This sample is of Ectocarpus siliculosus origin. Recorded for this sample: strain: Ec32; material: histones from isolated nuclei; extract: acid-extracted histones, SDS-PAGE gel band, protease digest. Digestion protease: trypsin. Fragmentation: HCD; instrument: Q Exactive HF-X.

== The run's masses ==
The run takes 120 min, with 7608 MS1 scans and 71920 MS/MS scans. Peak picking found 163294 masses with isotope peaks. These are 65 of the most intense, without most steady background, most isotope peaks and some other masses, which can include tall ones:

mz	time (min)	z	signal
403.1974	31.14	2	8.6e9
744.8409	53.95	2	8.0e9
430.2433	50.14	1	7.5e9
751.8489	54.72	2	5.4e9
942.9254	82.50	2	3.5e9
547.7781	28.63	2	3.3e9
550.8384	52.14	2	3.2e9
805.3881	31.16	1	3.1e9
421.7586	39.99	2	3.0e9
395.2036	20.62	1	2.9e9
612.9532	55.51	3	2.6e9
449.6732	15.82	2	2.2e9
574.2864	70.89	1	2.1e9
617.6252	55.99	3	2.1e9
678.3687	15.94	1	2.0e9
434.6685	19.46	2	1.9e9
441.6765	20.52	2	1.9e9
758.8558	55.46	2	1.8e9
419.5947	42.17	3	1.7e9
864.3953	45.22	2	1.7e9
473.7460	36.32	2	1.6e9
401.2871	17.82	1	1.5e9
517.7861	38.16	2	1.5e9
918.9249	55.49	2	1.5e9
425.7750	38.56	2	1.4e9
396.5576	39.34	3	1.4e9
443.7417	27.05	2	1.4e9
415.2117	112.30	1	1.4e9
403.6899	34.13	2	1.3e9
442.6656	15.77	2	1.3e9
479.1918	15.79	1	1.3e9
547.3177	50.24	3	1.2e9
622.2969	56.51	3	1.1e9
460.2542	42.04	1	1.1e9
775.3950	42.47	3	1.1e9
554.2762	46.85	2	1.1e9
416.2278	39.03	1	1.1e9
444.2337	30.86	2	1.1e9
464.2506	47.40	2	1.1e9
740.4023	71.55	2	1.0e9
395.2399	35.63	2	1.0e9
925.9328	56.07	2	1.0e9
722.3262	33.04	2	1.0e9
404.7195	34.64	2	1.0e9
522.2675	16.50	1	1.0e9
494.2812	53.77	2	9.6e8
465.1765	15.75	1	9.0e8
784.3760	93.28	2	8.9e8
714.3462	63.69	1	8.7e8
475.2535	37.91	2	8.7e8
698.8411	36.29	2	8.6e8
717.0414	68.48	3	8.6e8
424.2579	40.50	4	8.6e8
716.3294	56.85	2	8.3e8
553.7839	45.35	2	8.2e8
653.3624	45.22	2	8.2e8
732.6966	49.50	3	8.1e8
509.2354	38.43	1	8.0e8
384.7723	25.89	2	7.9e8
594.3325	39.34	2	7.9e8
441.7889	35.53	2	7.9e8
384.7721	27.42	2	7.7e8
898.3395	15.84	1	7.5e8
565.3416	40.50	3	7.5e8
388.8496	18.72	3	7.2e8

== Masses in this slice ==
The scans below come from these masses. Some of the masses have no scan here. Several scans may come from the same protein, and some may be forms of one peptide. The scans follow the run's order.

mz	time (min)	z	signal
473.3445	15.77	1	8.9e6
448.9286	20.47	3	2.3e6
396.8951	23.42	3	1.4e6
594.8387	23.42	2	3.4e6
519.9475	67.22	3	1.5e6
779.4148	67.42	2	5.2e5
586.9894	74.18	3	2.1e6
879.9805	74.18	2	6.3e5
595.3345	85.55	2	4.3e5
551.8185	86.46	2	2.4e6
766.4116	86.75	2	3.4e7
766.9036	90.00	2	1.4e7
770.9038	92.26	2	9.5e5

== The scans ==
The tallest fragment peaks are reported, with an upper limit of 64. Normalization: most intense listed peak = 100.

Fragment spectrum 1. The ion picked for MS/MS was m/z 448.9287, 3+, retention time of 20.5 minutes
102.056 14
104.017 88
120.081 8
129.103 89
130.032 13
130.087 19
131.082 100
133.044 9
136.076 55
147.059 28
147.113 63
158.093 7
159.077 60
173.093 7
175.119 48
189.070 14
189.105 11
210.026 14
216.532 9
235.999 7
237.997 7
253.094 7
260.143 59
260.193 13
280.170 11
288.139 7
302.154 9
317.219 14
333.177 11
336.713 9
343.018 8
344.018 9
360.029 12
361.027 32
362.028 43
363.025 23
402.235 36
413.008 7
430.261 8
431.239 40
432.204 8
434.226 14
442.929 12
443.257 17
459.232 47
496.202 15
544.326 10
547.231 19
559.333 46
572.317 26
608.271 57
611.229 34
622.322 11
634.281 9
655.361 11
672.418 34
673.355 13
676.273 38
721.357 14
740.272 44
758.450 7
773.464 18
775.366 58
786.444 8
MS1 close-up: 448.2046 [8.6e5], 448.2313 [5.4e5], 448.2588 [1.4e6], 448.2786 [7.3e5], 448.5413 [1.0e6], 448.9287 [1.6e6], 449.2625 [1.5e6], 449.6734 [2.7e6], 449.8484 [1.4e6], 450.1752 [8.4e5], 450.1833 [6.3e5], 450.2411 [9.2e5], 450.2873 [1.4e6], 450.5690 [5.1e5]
Candidates, best first: {"RSTNLTLKQQR": 0.99}
Protein: Small ribosomal subunit protein bS18c (rps18, D1J7B6)
Assigned peaks: y1+ (175.12), b4+ (459.23), y4+ (559.33), y3+ (431.24), y5+ (672.42), b5+ (572.32), y6+ (773.46), parent-NH3+++ (443.26), parent-H2O+++ (442.93), y4++ (280.17), b6-H2O+ (655.36), y5++ (336.71), b7+ (786.44), y1-NH3+ (158.09), a7+ (758.45)

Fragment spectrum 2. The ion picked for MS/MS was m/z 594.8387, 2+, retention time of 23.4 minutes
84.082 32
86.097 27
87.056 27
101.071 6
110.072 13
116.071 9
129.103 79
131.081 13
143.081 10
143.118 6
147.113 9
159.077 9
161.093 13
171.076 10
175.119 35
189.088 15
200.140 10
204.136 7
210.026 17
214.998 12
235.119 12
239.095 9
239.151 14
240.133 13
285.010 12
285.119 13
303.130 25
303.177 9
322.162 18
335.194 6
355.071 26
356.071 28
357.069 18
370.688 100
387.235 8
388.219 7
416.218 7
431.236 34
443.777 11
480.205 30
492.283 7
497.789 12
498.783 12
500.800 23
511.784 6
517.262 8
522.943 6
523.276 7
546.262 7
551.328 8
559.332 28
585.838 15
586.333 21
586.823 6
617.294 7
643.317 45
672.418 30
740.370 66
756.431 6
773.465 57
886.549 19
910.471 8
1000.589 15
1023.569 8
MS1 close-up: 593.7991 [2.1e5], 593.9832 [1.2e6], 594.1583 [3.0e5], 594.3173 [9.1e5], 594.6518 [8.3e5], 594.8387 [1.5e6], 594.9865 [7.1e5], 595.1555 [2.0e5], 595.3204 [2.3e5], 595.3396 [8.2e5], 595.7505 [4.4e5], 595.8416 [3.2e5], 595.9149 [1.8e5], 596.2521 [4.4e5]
Compared with scan 1, this peptide measures about 156.10 Da lighter. Shared peaks include scan 1's y1+, y3+, y4+, y5+ and y6+. Shifted by that mass: scan 1's b4+ to 303.13 (b3+ here), b5+ to 416.22 (b4+ here).
Candidates, best first: {"STNLTLKQQR": 0.99}
Protein: Small ribosomal subunit protein bS18c (rps18, D1J7B6)
Assigned peaks: y6+ (773.47), y1+ (175.12), y3+ (431.24), imm(K-NH3) (84.08), y5+ (672.42), y4+ (559.33), imm(L/I) (86.10), imm(N) (87.06), b3+ (303.13), y8++ (500.80), parent-NH3++ (586.33), y7+ (886.55), y8+ (1000.59), parent-H2O++ (585.84), b2+ (189.09), a2+ (161.09), b3-H2O+ (285.12), b9-H2O++ (498.78), y7++ (443.78), b2-H2O+ (171.08), y2+ (303.18), y6++ (387.24), b5+ (517.26), y9++ (551.33), b4+ (416.22), a4+ (388.22), y8-NH3++ (492.28), imm(Q) (101.07), y6-NH3+ (756.43)

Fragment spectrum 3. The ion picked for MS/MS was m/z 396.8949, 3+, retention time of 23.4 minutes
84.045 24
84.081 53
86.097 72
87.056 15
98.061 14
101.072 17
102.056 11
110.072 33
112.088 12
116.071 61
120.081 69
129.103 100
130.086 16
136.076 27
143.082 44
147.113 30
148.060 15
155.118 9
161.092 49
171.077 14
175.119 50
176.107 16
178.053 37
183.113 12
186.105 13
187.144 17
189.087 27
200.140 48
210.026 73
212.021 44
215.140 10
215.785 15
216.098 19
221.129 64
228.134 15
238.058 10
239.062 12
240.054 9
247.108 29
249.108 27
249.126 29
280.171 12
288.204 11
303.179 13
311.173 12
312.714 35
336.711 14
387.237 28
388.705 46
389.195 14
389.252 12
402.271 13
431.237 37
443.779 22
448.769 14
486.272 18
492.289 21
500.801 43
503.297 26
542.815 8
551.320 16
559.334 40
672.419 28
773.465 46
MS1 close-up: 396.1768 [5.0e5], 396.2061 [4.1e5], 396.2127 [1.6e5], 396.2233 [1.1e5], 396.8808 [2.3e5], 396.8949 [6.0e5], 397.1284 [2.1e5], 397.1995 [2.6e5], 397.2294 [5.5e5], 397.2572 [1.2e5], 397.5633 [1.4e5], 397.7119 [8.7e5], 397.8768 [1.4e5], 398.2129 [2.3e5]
The same neutral mass as scan 2, in a different charge state and at about the same time. Recurring here: that scan's y3+, y4+, y5+, y6+, y6++, y7++, y8++ and y9++.
Candidates, best first: {"STNLTLKQQR": 0.99}
Protein: Small ribosomal subunit protein bS18c (rps18, D1J7B6)
Assigned peaks: imm(L/I) (86.10), imm(K-NH3) (84.08), y1+ (175.12), a2+ (161.09), y6+ (773.47), y8++ (500.80), y4+ (559.33), y3+ (431.24), y5+ (672.42), y6++ (387.24), b2+ (189.09), imm(Q-NH3) (84.05), y7++ (443.78), y8-NH3++ (492.29), imm(Q) (101.07), y9++ (551.32), imm(N) (87.06), b2-H2O+ (171.08), y5++ (336.71), y2+ (303.18), y4++ (280.17), imm(R-NH3) (112.09), y9-NH3++ (542.82)

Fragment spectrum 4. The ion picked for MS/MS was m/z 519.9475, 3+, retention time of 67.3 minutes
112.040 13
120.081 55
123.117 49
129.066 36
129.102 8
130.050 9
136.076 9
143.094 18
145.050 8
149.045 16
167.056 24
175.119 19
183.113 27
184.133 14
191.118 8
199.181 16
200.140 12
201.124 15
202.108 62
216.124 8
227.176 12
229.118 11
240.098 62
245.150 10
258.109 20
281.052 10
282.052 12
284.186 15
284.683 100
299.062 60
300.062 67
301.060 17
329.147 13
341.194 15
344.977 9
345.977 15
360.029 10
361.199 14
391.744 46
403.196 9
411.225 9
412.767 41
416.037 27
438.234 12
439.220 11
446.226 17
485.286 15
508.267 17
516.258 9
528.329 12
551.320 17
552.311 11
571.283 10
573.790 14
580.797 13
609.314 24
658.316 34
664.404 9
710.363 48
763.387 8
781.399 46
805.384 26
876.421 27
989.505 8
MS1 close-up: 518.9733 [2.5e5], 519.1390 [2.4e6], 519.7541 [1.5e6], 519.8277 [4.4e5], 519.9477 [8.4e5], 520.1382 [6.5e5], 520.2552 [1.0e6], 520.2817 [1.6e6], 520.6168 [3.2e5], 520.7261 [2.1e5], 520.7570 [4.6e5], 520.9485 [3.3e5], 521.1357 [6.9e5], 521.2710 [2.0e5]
Candidates, best first: {"QVDILLAFSTEHGK": 0.90}
Protein: Small ribosomal subunit protein bS18c (rps18, D1J7B6)
Assigned peaks: imm(F) (120.08), y6+ (658.32), y8+ (876.42), y7+ (805.38), b5-H2O+ (551.32), y3+ (341.19), b4-H2O+ (438.23), a2+ (200.14), b4-NH3+ (439.22), y5+ (571.28), y7++ (403.20), b6-H2O+ (664.40), y9+ (989.51), y1-H2O+ (129.10)

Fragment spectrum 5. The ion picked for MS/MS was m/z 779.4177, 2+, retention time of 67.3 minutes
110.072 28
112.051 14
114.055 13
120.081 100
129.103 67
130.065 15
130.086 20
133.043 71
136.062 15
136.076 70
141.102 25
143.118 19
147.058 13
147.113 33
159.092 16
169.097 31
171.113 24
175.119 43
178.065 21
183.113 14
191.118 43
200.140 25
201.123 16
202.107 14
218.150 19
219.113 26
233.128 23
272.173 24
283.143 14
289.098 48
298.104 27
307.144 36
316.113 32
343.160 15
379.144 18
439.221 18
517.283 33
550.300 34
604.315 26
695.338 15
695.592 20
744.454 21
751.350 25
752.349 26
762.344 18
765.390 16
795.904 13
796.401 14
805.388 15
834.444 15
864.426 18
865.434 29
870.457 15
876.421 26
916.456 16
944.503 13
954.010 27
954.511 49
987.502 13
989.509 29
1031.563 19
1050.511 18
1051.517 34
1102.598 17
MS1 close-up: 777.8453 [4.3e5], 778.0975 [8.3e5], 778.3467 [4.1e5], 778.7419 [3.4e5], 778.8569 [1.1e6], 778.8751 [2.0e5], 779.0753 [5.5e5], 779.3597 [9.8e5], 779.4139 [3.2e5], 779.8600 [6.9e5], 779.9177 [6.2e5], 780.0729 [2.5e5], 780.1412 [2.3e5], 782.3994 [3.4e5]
The same neutral mass as scan 4, in a different charge state and at about the same time. The peaks in common include scan 4's y7+, y8+ and y9+.
Candidates, best first: {"QVDILLAFSTEHGK": 0.90}
Protein: Small ribosomal subunit protein bS18c (rps18, D1J7B6)
Assigned peaks: imm(F) (120.08), y1-H2O+ (129.10), y1+ (147.11), y9+ (989.51), imm(H) (110.07), y8+ (876.42), a2+ (200.14), y1-NH3+ (130.09), b4-NH3+ (439.22), y10+ (1102.60), b3+ (343.16), y7+ (805.39)
Likely interfering peptide: AFC[Carbamidomethyl]QWIM[Oxidation]SPIC[Carbamidomethyl]K (2+, m/z 778.86): b2+ (219.11), y2+ (307.14), b3+ (379.14), y4+ (517.28), y5+ (604.32), y6+ (751.35), y8+ (1050.51)

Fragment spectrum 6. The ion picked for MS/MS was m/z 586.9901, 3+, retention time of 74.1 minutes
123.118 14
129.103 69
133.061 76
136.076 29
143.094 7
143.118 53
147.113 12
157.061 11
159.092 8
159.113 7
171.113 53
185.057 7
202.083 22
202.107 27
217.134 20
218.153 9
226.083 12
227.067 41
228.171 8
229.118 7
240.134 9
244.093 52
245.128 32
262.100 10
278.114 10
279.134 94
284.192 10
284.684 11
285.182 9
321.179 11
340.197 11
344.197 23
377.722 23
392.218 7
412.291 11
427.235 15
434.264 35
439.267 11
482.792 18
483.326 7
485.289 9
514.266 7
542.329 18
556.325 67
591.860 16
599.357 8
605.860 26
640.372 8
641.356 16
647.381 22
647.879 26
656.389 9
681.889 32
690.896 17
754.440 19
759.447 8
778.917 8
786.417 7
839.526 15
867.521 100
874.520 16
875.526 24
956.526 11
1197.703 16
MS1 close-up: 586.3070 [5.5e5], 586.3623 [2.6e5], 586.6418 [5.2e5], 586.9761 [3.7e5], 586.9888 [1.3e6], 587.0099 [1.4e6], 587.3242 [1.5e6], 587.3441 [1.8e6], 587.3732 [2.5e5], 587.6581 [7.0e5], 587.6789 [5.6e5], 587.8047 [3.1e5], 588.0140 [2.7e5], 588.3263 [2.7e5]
Candidates, best first: {"ARYLHLLPFVTSVEN": 0.99}
Protein: Small ribosomal subunit protein bS18c (rps18, D1J7B6)
Assigned peaks: b7+ (867.52), y1+ (133.06), b9++ (556.33), y2-H2O+ (244.09), b7++ (434.26), imm(Y) (136.08), b10++ (605.86), b11-NH3++ (647.88), b6++ (377.72), internal PFV (344.20), b11-H2O++ (647.38), b6+ (754.44), b8++ (482.79), b12-H2O++ (690.90), b5+ (641.36), a7+ (839.53), b5++ (321.18), y2+ (262.10), b11++ (656.39)

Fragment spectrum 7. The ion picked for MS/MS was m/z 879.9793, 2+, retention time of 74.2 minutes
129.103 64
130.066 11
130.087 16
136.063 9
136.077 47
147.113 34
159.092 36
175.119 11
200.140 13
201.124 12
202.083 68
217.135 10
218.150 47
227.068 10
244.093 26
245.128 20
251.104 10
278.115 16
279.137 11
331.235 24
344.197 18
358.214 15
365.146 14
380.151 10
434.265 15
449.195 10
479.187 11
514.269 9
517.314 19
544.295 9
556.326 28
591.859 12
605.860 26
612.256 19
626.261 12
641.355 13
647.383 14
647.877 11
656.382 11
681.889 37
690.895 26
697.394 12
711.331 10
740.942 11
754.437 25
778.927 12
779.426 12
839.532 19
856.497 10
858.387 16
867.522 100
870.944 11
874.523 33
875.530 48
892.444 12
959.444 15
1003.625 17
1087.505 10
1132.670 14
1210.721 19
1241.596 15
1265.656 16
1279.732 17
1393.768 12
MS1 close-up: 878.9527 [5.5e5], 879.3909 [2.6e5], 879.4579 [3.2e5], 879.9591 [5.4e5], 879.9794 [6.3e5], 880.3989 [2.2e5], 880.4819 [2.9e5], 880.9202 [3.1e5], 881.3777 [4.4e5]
Same neutral mass as scan 6, at another charge and at about the same time. Shared peaks include that scan's b5+, b6+, b7+, b7++, b9++, b10++ and b11++.
Candidates, best first: {"ARYLHLLPFVTSVEN": 0.90}
Protein: Small ribosomal subunit protein bS18c (rps18, D1J7B6)
Assigned peaks: b7+ (867.52), imm(Y) (136.08), b9++ (556.33), b10++ (605.86), y2-H2O+ (244.09), b12-H2O++ (690.90), b6+ (754.44), a7+ (839.53), b10+ (1210.72), internal PFV (344.20), b7++ (434.27), internal LPF (358.21), b11-H2O++ (647.38), b5+ (641.36), y8+ (892.44), b11-NH3++ (647.88), b11++ (656.38)
Likely interfering peptide: SNYNFEKPFLWLAK (2+, m/z 878.96): y1+ (147.11), b2+ (202.08), y2+ (218.15), y3+ (331.24), b3+ (365.15), b4+ (479.19), y4+ (517.31), b5+ (626.26), y7+ (874.52)

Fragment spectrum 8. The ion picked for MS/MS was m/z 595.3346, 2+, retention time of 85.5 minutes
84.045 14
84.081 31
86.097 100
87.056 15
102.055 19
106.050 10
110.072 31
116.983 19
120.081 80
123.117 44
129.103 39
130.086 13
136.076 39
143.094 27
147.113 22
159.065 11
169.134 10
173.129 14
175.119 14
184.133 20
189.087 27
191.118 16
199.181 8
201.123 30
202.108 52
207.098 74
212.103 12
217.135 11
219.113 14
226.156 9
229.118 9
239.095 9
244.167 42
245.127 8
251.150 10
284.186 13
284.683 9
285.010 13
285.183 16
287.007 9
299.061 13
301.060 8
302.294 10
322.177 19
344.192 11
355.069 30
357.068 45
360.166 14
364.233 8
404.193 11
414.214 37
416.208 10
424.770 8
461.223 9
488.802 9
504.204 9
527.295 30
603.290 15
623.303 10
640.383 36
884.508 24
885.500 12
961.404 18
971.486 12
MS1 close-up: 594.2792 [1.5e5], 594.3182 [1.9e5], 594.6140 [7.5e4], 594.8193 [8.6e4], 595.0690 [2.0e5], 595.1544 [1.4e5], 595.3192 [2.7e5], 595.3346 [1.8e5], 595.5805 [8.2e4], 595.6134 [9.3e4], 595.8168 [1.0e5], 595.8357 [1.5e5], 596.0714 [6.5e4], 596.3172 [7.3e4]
Candidates, best first: {"YLHLLPFVTS": 0.99}
Protein: Small ribosomal subunit protein bS18c (rps18, D1J7B6)
Assigned peaks: imm(L/I) (86.10), imm(F) (120.08), y2+ (207.10), imm(Y) (136.08), b3+ (414.21), b5+ (640.38), imm(H) (110.07), b4+ (527.30), y2-H2O+ (189.09), b7+ (884.51), y1+ (106.05), internal LHL (364.23)

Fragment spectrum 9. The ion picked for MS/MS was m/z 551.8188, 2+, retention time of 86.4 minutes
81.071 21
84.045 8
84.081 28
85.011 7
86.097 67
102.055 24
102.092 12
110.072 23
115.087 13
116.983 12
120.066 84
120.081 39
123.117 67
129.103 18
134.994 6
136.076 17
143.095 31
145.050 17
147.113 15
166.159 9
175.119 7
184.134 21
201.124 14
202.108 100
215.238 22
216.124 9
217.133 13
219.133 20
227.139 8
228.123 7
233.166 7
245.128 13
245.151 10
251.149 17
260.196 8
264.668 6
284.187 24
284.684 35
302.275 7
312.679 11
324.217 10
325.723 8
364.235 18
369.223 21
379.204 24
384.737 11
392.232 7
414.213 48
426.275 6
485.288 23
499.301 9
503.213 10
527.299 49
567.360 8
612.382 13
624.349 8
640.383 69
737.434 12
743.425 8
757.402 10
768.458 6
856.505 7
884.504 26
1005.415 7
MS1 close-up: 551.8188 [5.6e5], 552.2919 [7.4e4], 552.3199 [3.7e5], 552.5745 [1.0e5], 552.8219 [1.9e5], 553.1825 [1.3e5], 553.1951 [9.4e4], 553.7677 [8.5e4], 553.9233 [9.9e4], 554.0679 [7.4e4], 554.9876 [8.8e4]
Compared with scan 8, the neutral mass is about 87.03 Da lighter. Shared peaks include that scan's b3+, b4+, b5+ and b7+. Shifted by that mass: that scan's y2+ to 120.07 (y1+ here).
Candidates, best first: {"YLHLLPFVT": 0.99}
Protein: Small ribosomal subunit protein bS18c (rps18, D1J7B6)
Assigned peaks: y1+ (120.07), b5+ (640.38), imm(L/I) (86.10), b4+ (527.30), b3+ (414.21), imm(F) (120.08), b7+ (884.50), y1-H2O+ (102.06), imm(H) (110.07), b6++ (369.22), y2+ (219.13), internal LHL (364.24), imm(Y) (136.08), y2-H2O+ (201.12), b6+ (737.43), a4+ (499.30), a7+ (856.51)

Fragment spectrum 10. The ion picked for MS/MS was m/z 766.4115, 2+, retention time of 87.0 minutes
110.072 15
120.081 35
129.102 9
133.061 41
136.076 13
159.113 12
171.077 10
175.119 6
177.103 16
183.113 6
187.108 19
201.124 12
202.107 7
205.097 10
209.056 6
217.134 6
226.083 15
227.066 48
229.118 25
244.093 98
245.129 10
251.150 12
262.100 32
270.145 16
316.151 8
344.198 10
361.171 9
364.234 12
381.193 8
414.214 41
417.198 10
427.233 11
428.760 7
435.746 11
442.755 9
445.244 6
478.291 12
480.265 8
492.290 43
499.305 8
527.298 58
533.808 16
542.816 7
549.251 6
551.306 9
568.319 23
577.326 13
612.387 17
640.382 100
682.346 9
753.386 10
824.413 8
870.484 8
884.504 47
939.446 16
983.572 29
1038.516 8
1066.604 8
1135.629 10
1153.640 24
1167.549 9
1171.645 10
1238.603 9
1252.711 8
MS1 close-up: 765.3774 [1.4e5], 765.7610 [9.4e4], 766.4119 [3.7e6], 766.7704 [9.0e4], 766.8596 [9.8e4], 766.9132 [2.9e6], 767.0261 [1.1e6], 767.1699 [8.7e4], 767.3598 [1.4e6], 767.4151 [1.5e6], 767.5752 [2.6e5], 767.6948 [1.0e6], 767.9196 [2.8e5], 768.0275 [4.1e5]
Against scan 7, the neutral mass is about 227.14 Da lighter. Shifted by that mass, divided by the ion's charge: that scan's b5+ to 414.21 (b3+ here), b6+ to 527.30 (b4+ here), b7+ to 640.38 (b5+ here), b9++ to 442.76 (b7++ here), b10+ to 983.57 (b8+ here).
Candidates, best first: {"YLHLLPFVTSVEN": 0.99}
Protein: Small ribosomal subunit protein bS18c (rps18, D1J7B6)
Assigned peaks: b5+ (640.38), y2-H2O+ (244.09), b4+ (527.30), b7+ (884.50), b8++ (492.29), b3+ (414.21), y1+ (133.06), imm(F) (120.08), y2+ (262.10), b8+ (983.57), internal VE (229.12), b10-H2O+ (1153.64), internal SV (187.11), a5+ (612.39), b9-H2O++ (533.81), imm(H) (110.07), b10-H2O++ (577.33), imm(Y) (136.08), internal LHL (364.23), internal SV-CO (159.11), internal LH (251.15), internal VT (201.12), b10+ (1171.65), internal TSVE (417.20), internal PFV (344.20), internal PF (245.13), b7++ (442.76), y3+ (361.17), b9-H2O+ (1066.60), b11-H2O+ (1252.71), a4+ (499.31), internal SVE (316.15), b9++ (542.82), internal PFVT (445.24), internal VT-H2O (183.11), internal PF-CO (217.13), y5+ (549.25)

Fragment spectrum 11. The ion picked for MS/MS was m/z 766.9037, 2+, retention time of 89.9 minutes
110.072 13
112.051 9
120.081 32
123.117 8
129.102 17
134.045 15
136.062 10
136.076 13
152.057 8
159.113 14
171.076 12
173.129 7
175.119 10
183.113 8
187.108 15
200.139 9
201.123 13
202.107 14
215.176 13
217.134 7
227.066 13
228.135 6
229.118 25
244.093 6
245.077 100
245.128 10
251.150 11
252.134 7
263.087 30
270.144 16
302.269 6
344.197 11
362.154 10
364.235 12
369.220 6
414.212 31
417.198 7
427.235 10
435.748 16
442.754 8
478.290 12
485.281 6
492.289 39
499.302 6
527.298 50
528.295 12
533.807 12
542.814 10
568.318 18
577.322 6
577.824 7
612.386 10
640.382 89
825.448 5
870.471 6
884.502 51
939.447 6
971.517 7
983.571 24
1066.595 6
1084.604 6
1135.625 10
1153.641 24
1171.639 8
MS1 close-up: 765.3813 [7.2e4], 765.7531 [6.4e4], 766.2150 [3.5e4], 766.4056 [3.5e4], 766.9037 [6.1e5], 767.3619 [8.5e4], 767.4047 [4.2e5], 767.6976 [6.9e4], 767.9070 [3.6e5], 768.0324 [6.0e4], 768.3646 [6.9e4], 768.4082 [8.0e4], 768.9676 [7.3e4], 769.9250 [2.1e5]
Against scan 10, the neutral mass is about 0.98 Da heavier. Recurring here: scan 10's b3+, b4+, b5+, b7+, b7++, b8+, b8++ and b9++. Moved by the same mass: scan 10's y1+ to 134.05, y2+ to 263.09, y3+ to 362.15.
Candidates, best first: {"YLHLLPFVTSVEN[Deamidated]": 0.99}
Protein: Small ribosomal subunit protein bS18c (rps18, D1J7B6)
Assigned peaks: y2-H2O+ (245.08), b5+ (640.38), b7+ (884.50), b4+ (527.30), b8++ (492.29), imm(F) (120.08), b3+ (414.21), y2+ (263.09), internal VE (229.12), b8+ (983.57), b10-H2O+ (1153.64), y1+ (134.05), internal SV (187.11), internal SV-CO (159.11), imm(Y) (136.08), imm(H) (110.07), internal VT (201.12), b9-H2O++ (533.81), internal LHL (364.24), internal LH (251.15), internal PFV (344.20), b9++ (542.81), a5+ (612.39), internal PF (245.13), y3+ (362.15), b7++ (442.75), internal VT-H2O (183.11), internal PF-CO (217.13), internal TSVE (417.20), b10-H2O++ isotope (577.82), internal VT-CO (173.13), a4+ (499.30), b10-H2O++ (577.32), b6++ (369.22)

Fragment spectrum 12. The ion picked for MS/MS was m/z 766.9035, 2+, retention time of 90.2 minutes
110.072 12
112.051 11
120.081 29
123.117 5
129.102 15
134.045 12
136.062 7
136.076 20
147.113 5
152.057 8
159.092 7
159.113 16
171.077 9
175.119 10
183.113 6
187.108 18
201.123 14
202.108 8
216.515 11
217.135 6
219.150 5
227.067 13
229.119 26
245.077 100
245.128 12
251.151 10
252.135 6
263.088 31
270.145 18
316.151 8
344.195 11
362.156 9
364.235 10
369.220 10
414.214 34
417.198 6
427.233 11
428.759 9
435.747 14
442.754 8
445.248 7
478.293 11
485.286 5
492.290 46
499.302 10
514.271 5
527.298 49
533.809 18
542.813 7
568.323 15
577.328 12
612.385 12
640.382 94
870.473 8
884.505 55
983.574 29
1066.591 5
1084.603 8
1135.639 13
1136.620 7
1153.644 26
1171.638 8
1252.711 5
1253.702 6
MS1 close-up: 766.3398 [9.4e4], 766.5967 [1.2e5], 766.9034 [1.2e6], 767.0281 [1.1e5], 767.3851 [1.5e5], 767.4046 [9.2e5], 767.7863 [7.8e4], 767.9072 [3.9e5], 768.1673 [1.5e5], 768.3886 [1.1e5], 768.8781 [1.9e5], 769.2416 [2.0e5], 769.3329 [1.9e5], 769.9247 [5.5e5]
The same precursor as scan 11 and at about the same time. Recurring here: that scan's b7+, b7++, b8+, b8++, b9++, y1+, y2+ and y3+.
Candidates, best first: {"YLHLLPFVTSVEN[Deamidated]": 0.99}
Protein: Small ribosomal subunit protein bS18c (rps18, D1J7B6)
Assigned peaks: y2-H2O+ (245.08), b5+ (640.38), b7+ (884.51), b4+ (527.30), b8++ (492.29), b3+ (414.21), y2+ (263.09), imm(F) (120.08), b8+ (983.57), b10-H2O+ (1153.64), internal VE (229.12), imm(Y) (136.08), internal SV (187.11), b9-H2O++ (533.81), internal SV-CO (159.11), internal VT (201.12), imm(H) (110.07), a5+ (612.39), b10-H2O++ (577.33), internal PF (245.13), y1+ (134.05), internal PFV (344.20), internal LHL (364.24), internal LH (251.15), b6++ (369.22), a4+ (499.30), y3+ (362.16), internal SVE (316.15), b7++ (442.75), b9++ (542.81), internal PFVT (445.25), internal VT-H2O (183.11), internal PF-CO (217.14), internal TSVE (417.20), b11-H2O+ (1252.71)

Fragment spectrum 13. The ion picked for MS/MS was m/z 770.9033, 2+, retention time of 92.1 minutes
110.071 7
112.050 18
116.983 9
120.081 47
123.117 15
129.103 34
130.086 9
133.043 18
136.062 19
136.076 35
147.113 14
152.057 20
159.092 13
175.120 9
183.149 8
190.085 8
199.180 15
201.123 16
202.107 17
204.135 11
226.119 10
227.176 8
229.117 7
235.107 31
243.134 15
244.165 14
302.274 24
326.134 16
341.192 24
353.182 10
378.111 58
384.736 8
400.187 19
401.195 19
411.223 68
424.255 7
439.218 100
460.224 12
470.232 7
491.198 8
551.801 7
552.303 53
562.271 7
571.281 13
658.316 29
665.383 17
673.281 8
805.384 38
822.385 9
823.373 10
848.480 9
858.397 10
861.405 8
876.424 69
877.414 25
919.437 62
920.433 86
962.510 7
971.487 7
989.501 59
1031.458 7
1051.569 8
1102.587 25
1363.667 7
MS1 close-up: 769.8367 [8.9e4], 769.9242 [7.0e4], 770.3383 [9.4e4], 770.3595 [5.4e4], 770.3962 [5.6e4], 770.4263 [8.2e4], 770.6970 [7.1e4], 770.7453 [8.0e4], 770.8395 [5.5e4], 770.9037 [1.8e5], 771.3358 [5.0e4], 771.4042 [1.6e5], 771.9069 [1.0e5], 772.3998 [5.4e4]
Relative to scan 4, the neutral mass is about 17.03 Da lighter. Shared peaks include scan 4's y3+, y5+, y6+, y7+, y8+ and y9+.
Candidates, best first: {"[Gln->pyro-Glu]-QVDILLAFSTEHGK": 0.99}
Protein: Small ribosomal subunit protein bS18c (rps18, D1J7B6)
Assigned peaks: b4+ (439.22), y8+ (876.42), a4+ (411.22), y9+ (989.50), b5+ (552.30), imm(F) (120.08), y7+ (805.38), y1-H2O+ (129.10), internal FS (235.11), y6+ (658.32), y10+ (1102.59), y3+ (341.19), b6+ (665.38), b3+ (326.13), internal DI-CO (201.12), internal IL-CO (199.18), y1+ (147.11), y5+ (571.28), y2+ (204.14), y8-H2O+ (858.40), y1-NH3+ (130.09), internal IL (227.18), y4+ (470.23), imm(H) (110.07), y10++ (551.80), y9-H2O+ (971.49), internal DI (229.12)

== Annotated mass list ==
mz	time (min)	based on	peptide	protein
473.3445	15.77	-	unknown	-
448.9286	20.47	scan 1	RSTNLTLKQQR	rps18
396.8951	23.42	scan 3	STNLTLKQQR	rps18
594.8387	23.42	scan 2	STNLTLKQQR	rps18
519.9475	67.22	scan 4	QVDILLAFSTEHGK	rps18
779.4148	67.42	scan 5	QVDILLAFSTEHGK	rps18
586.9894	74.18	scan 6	ARYLHLLPFVTSVEN	rps18
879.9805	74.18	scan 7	ARYLHLLPFVTSVEN	rps18
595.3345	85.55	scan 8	YLHLLPFVTS	rps18
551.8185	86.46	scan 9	YLHLLPFVT	rps18
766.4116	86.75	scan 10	YLHLLPFVTSVEN	rps18
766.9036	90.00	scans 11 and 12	YLHLLPFVTSVEN[Deamidated]	rps18
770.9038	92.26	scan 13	[Gln->pyro-Glu]-QVDILLAFSTEHGK	rps18

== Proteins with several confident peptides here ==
- Scans 1, 2, 3, 4, 5, 6, 7, 8, 9, 10, 11, 12 and 13: 7 peptides of Small ribosomal subunit protein bS18c (rps18, D1J7B6). These scans cover residues 56-69, 74-84 and 93-107 of its 107 residues.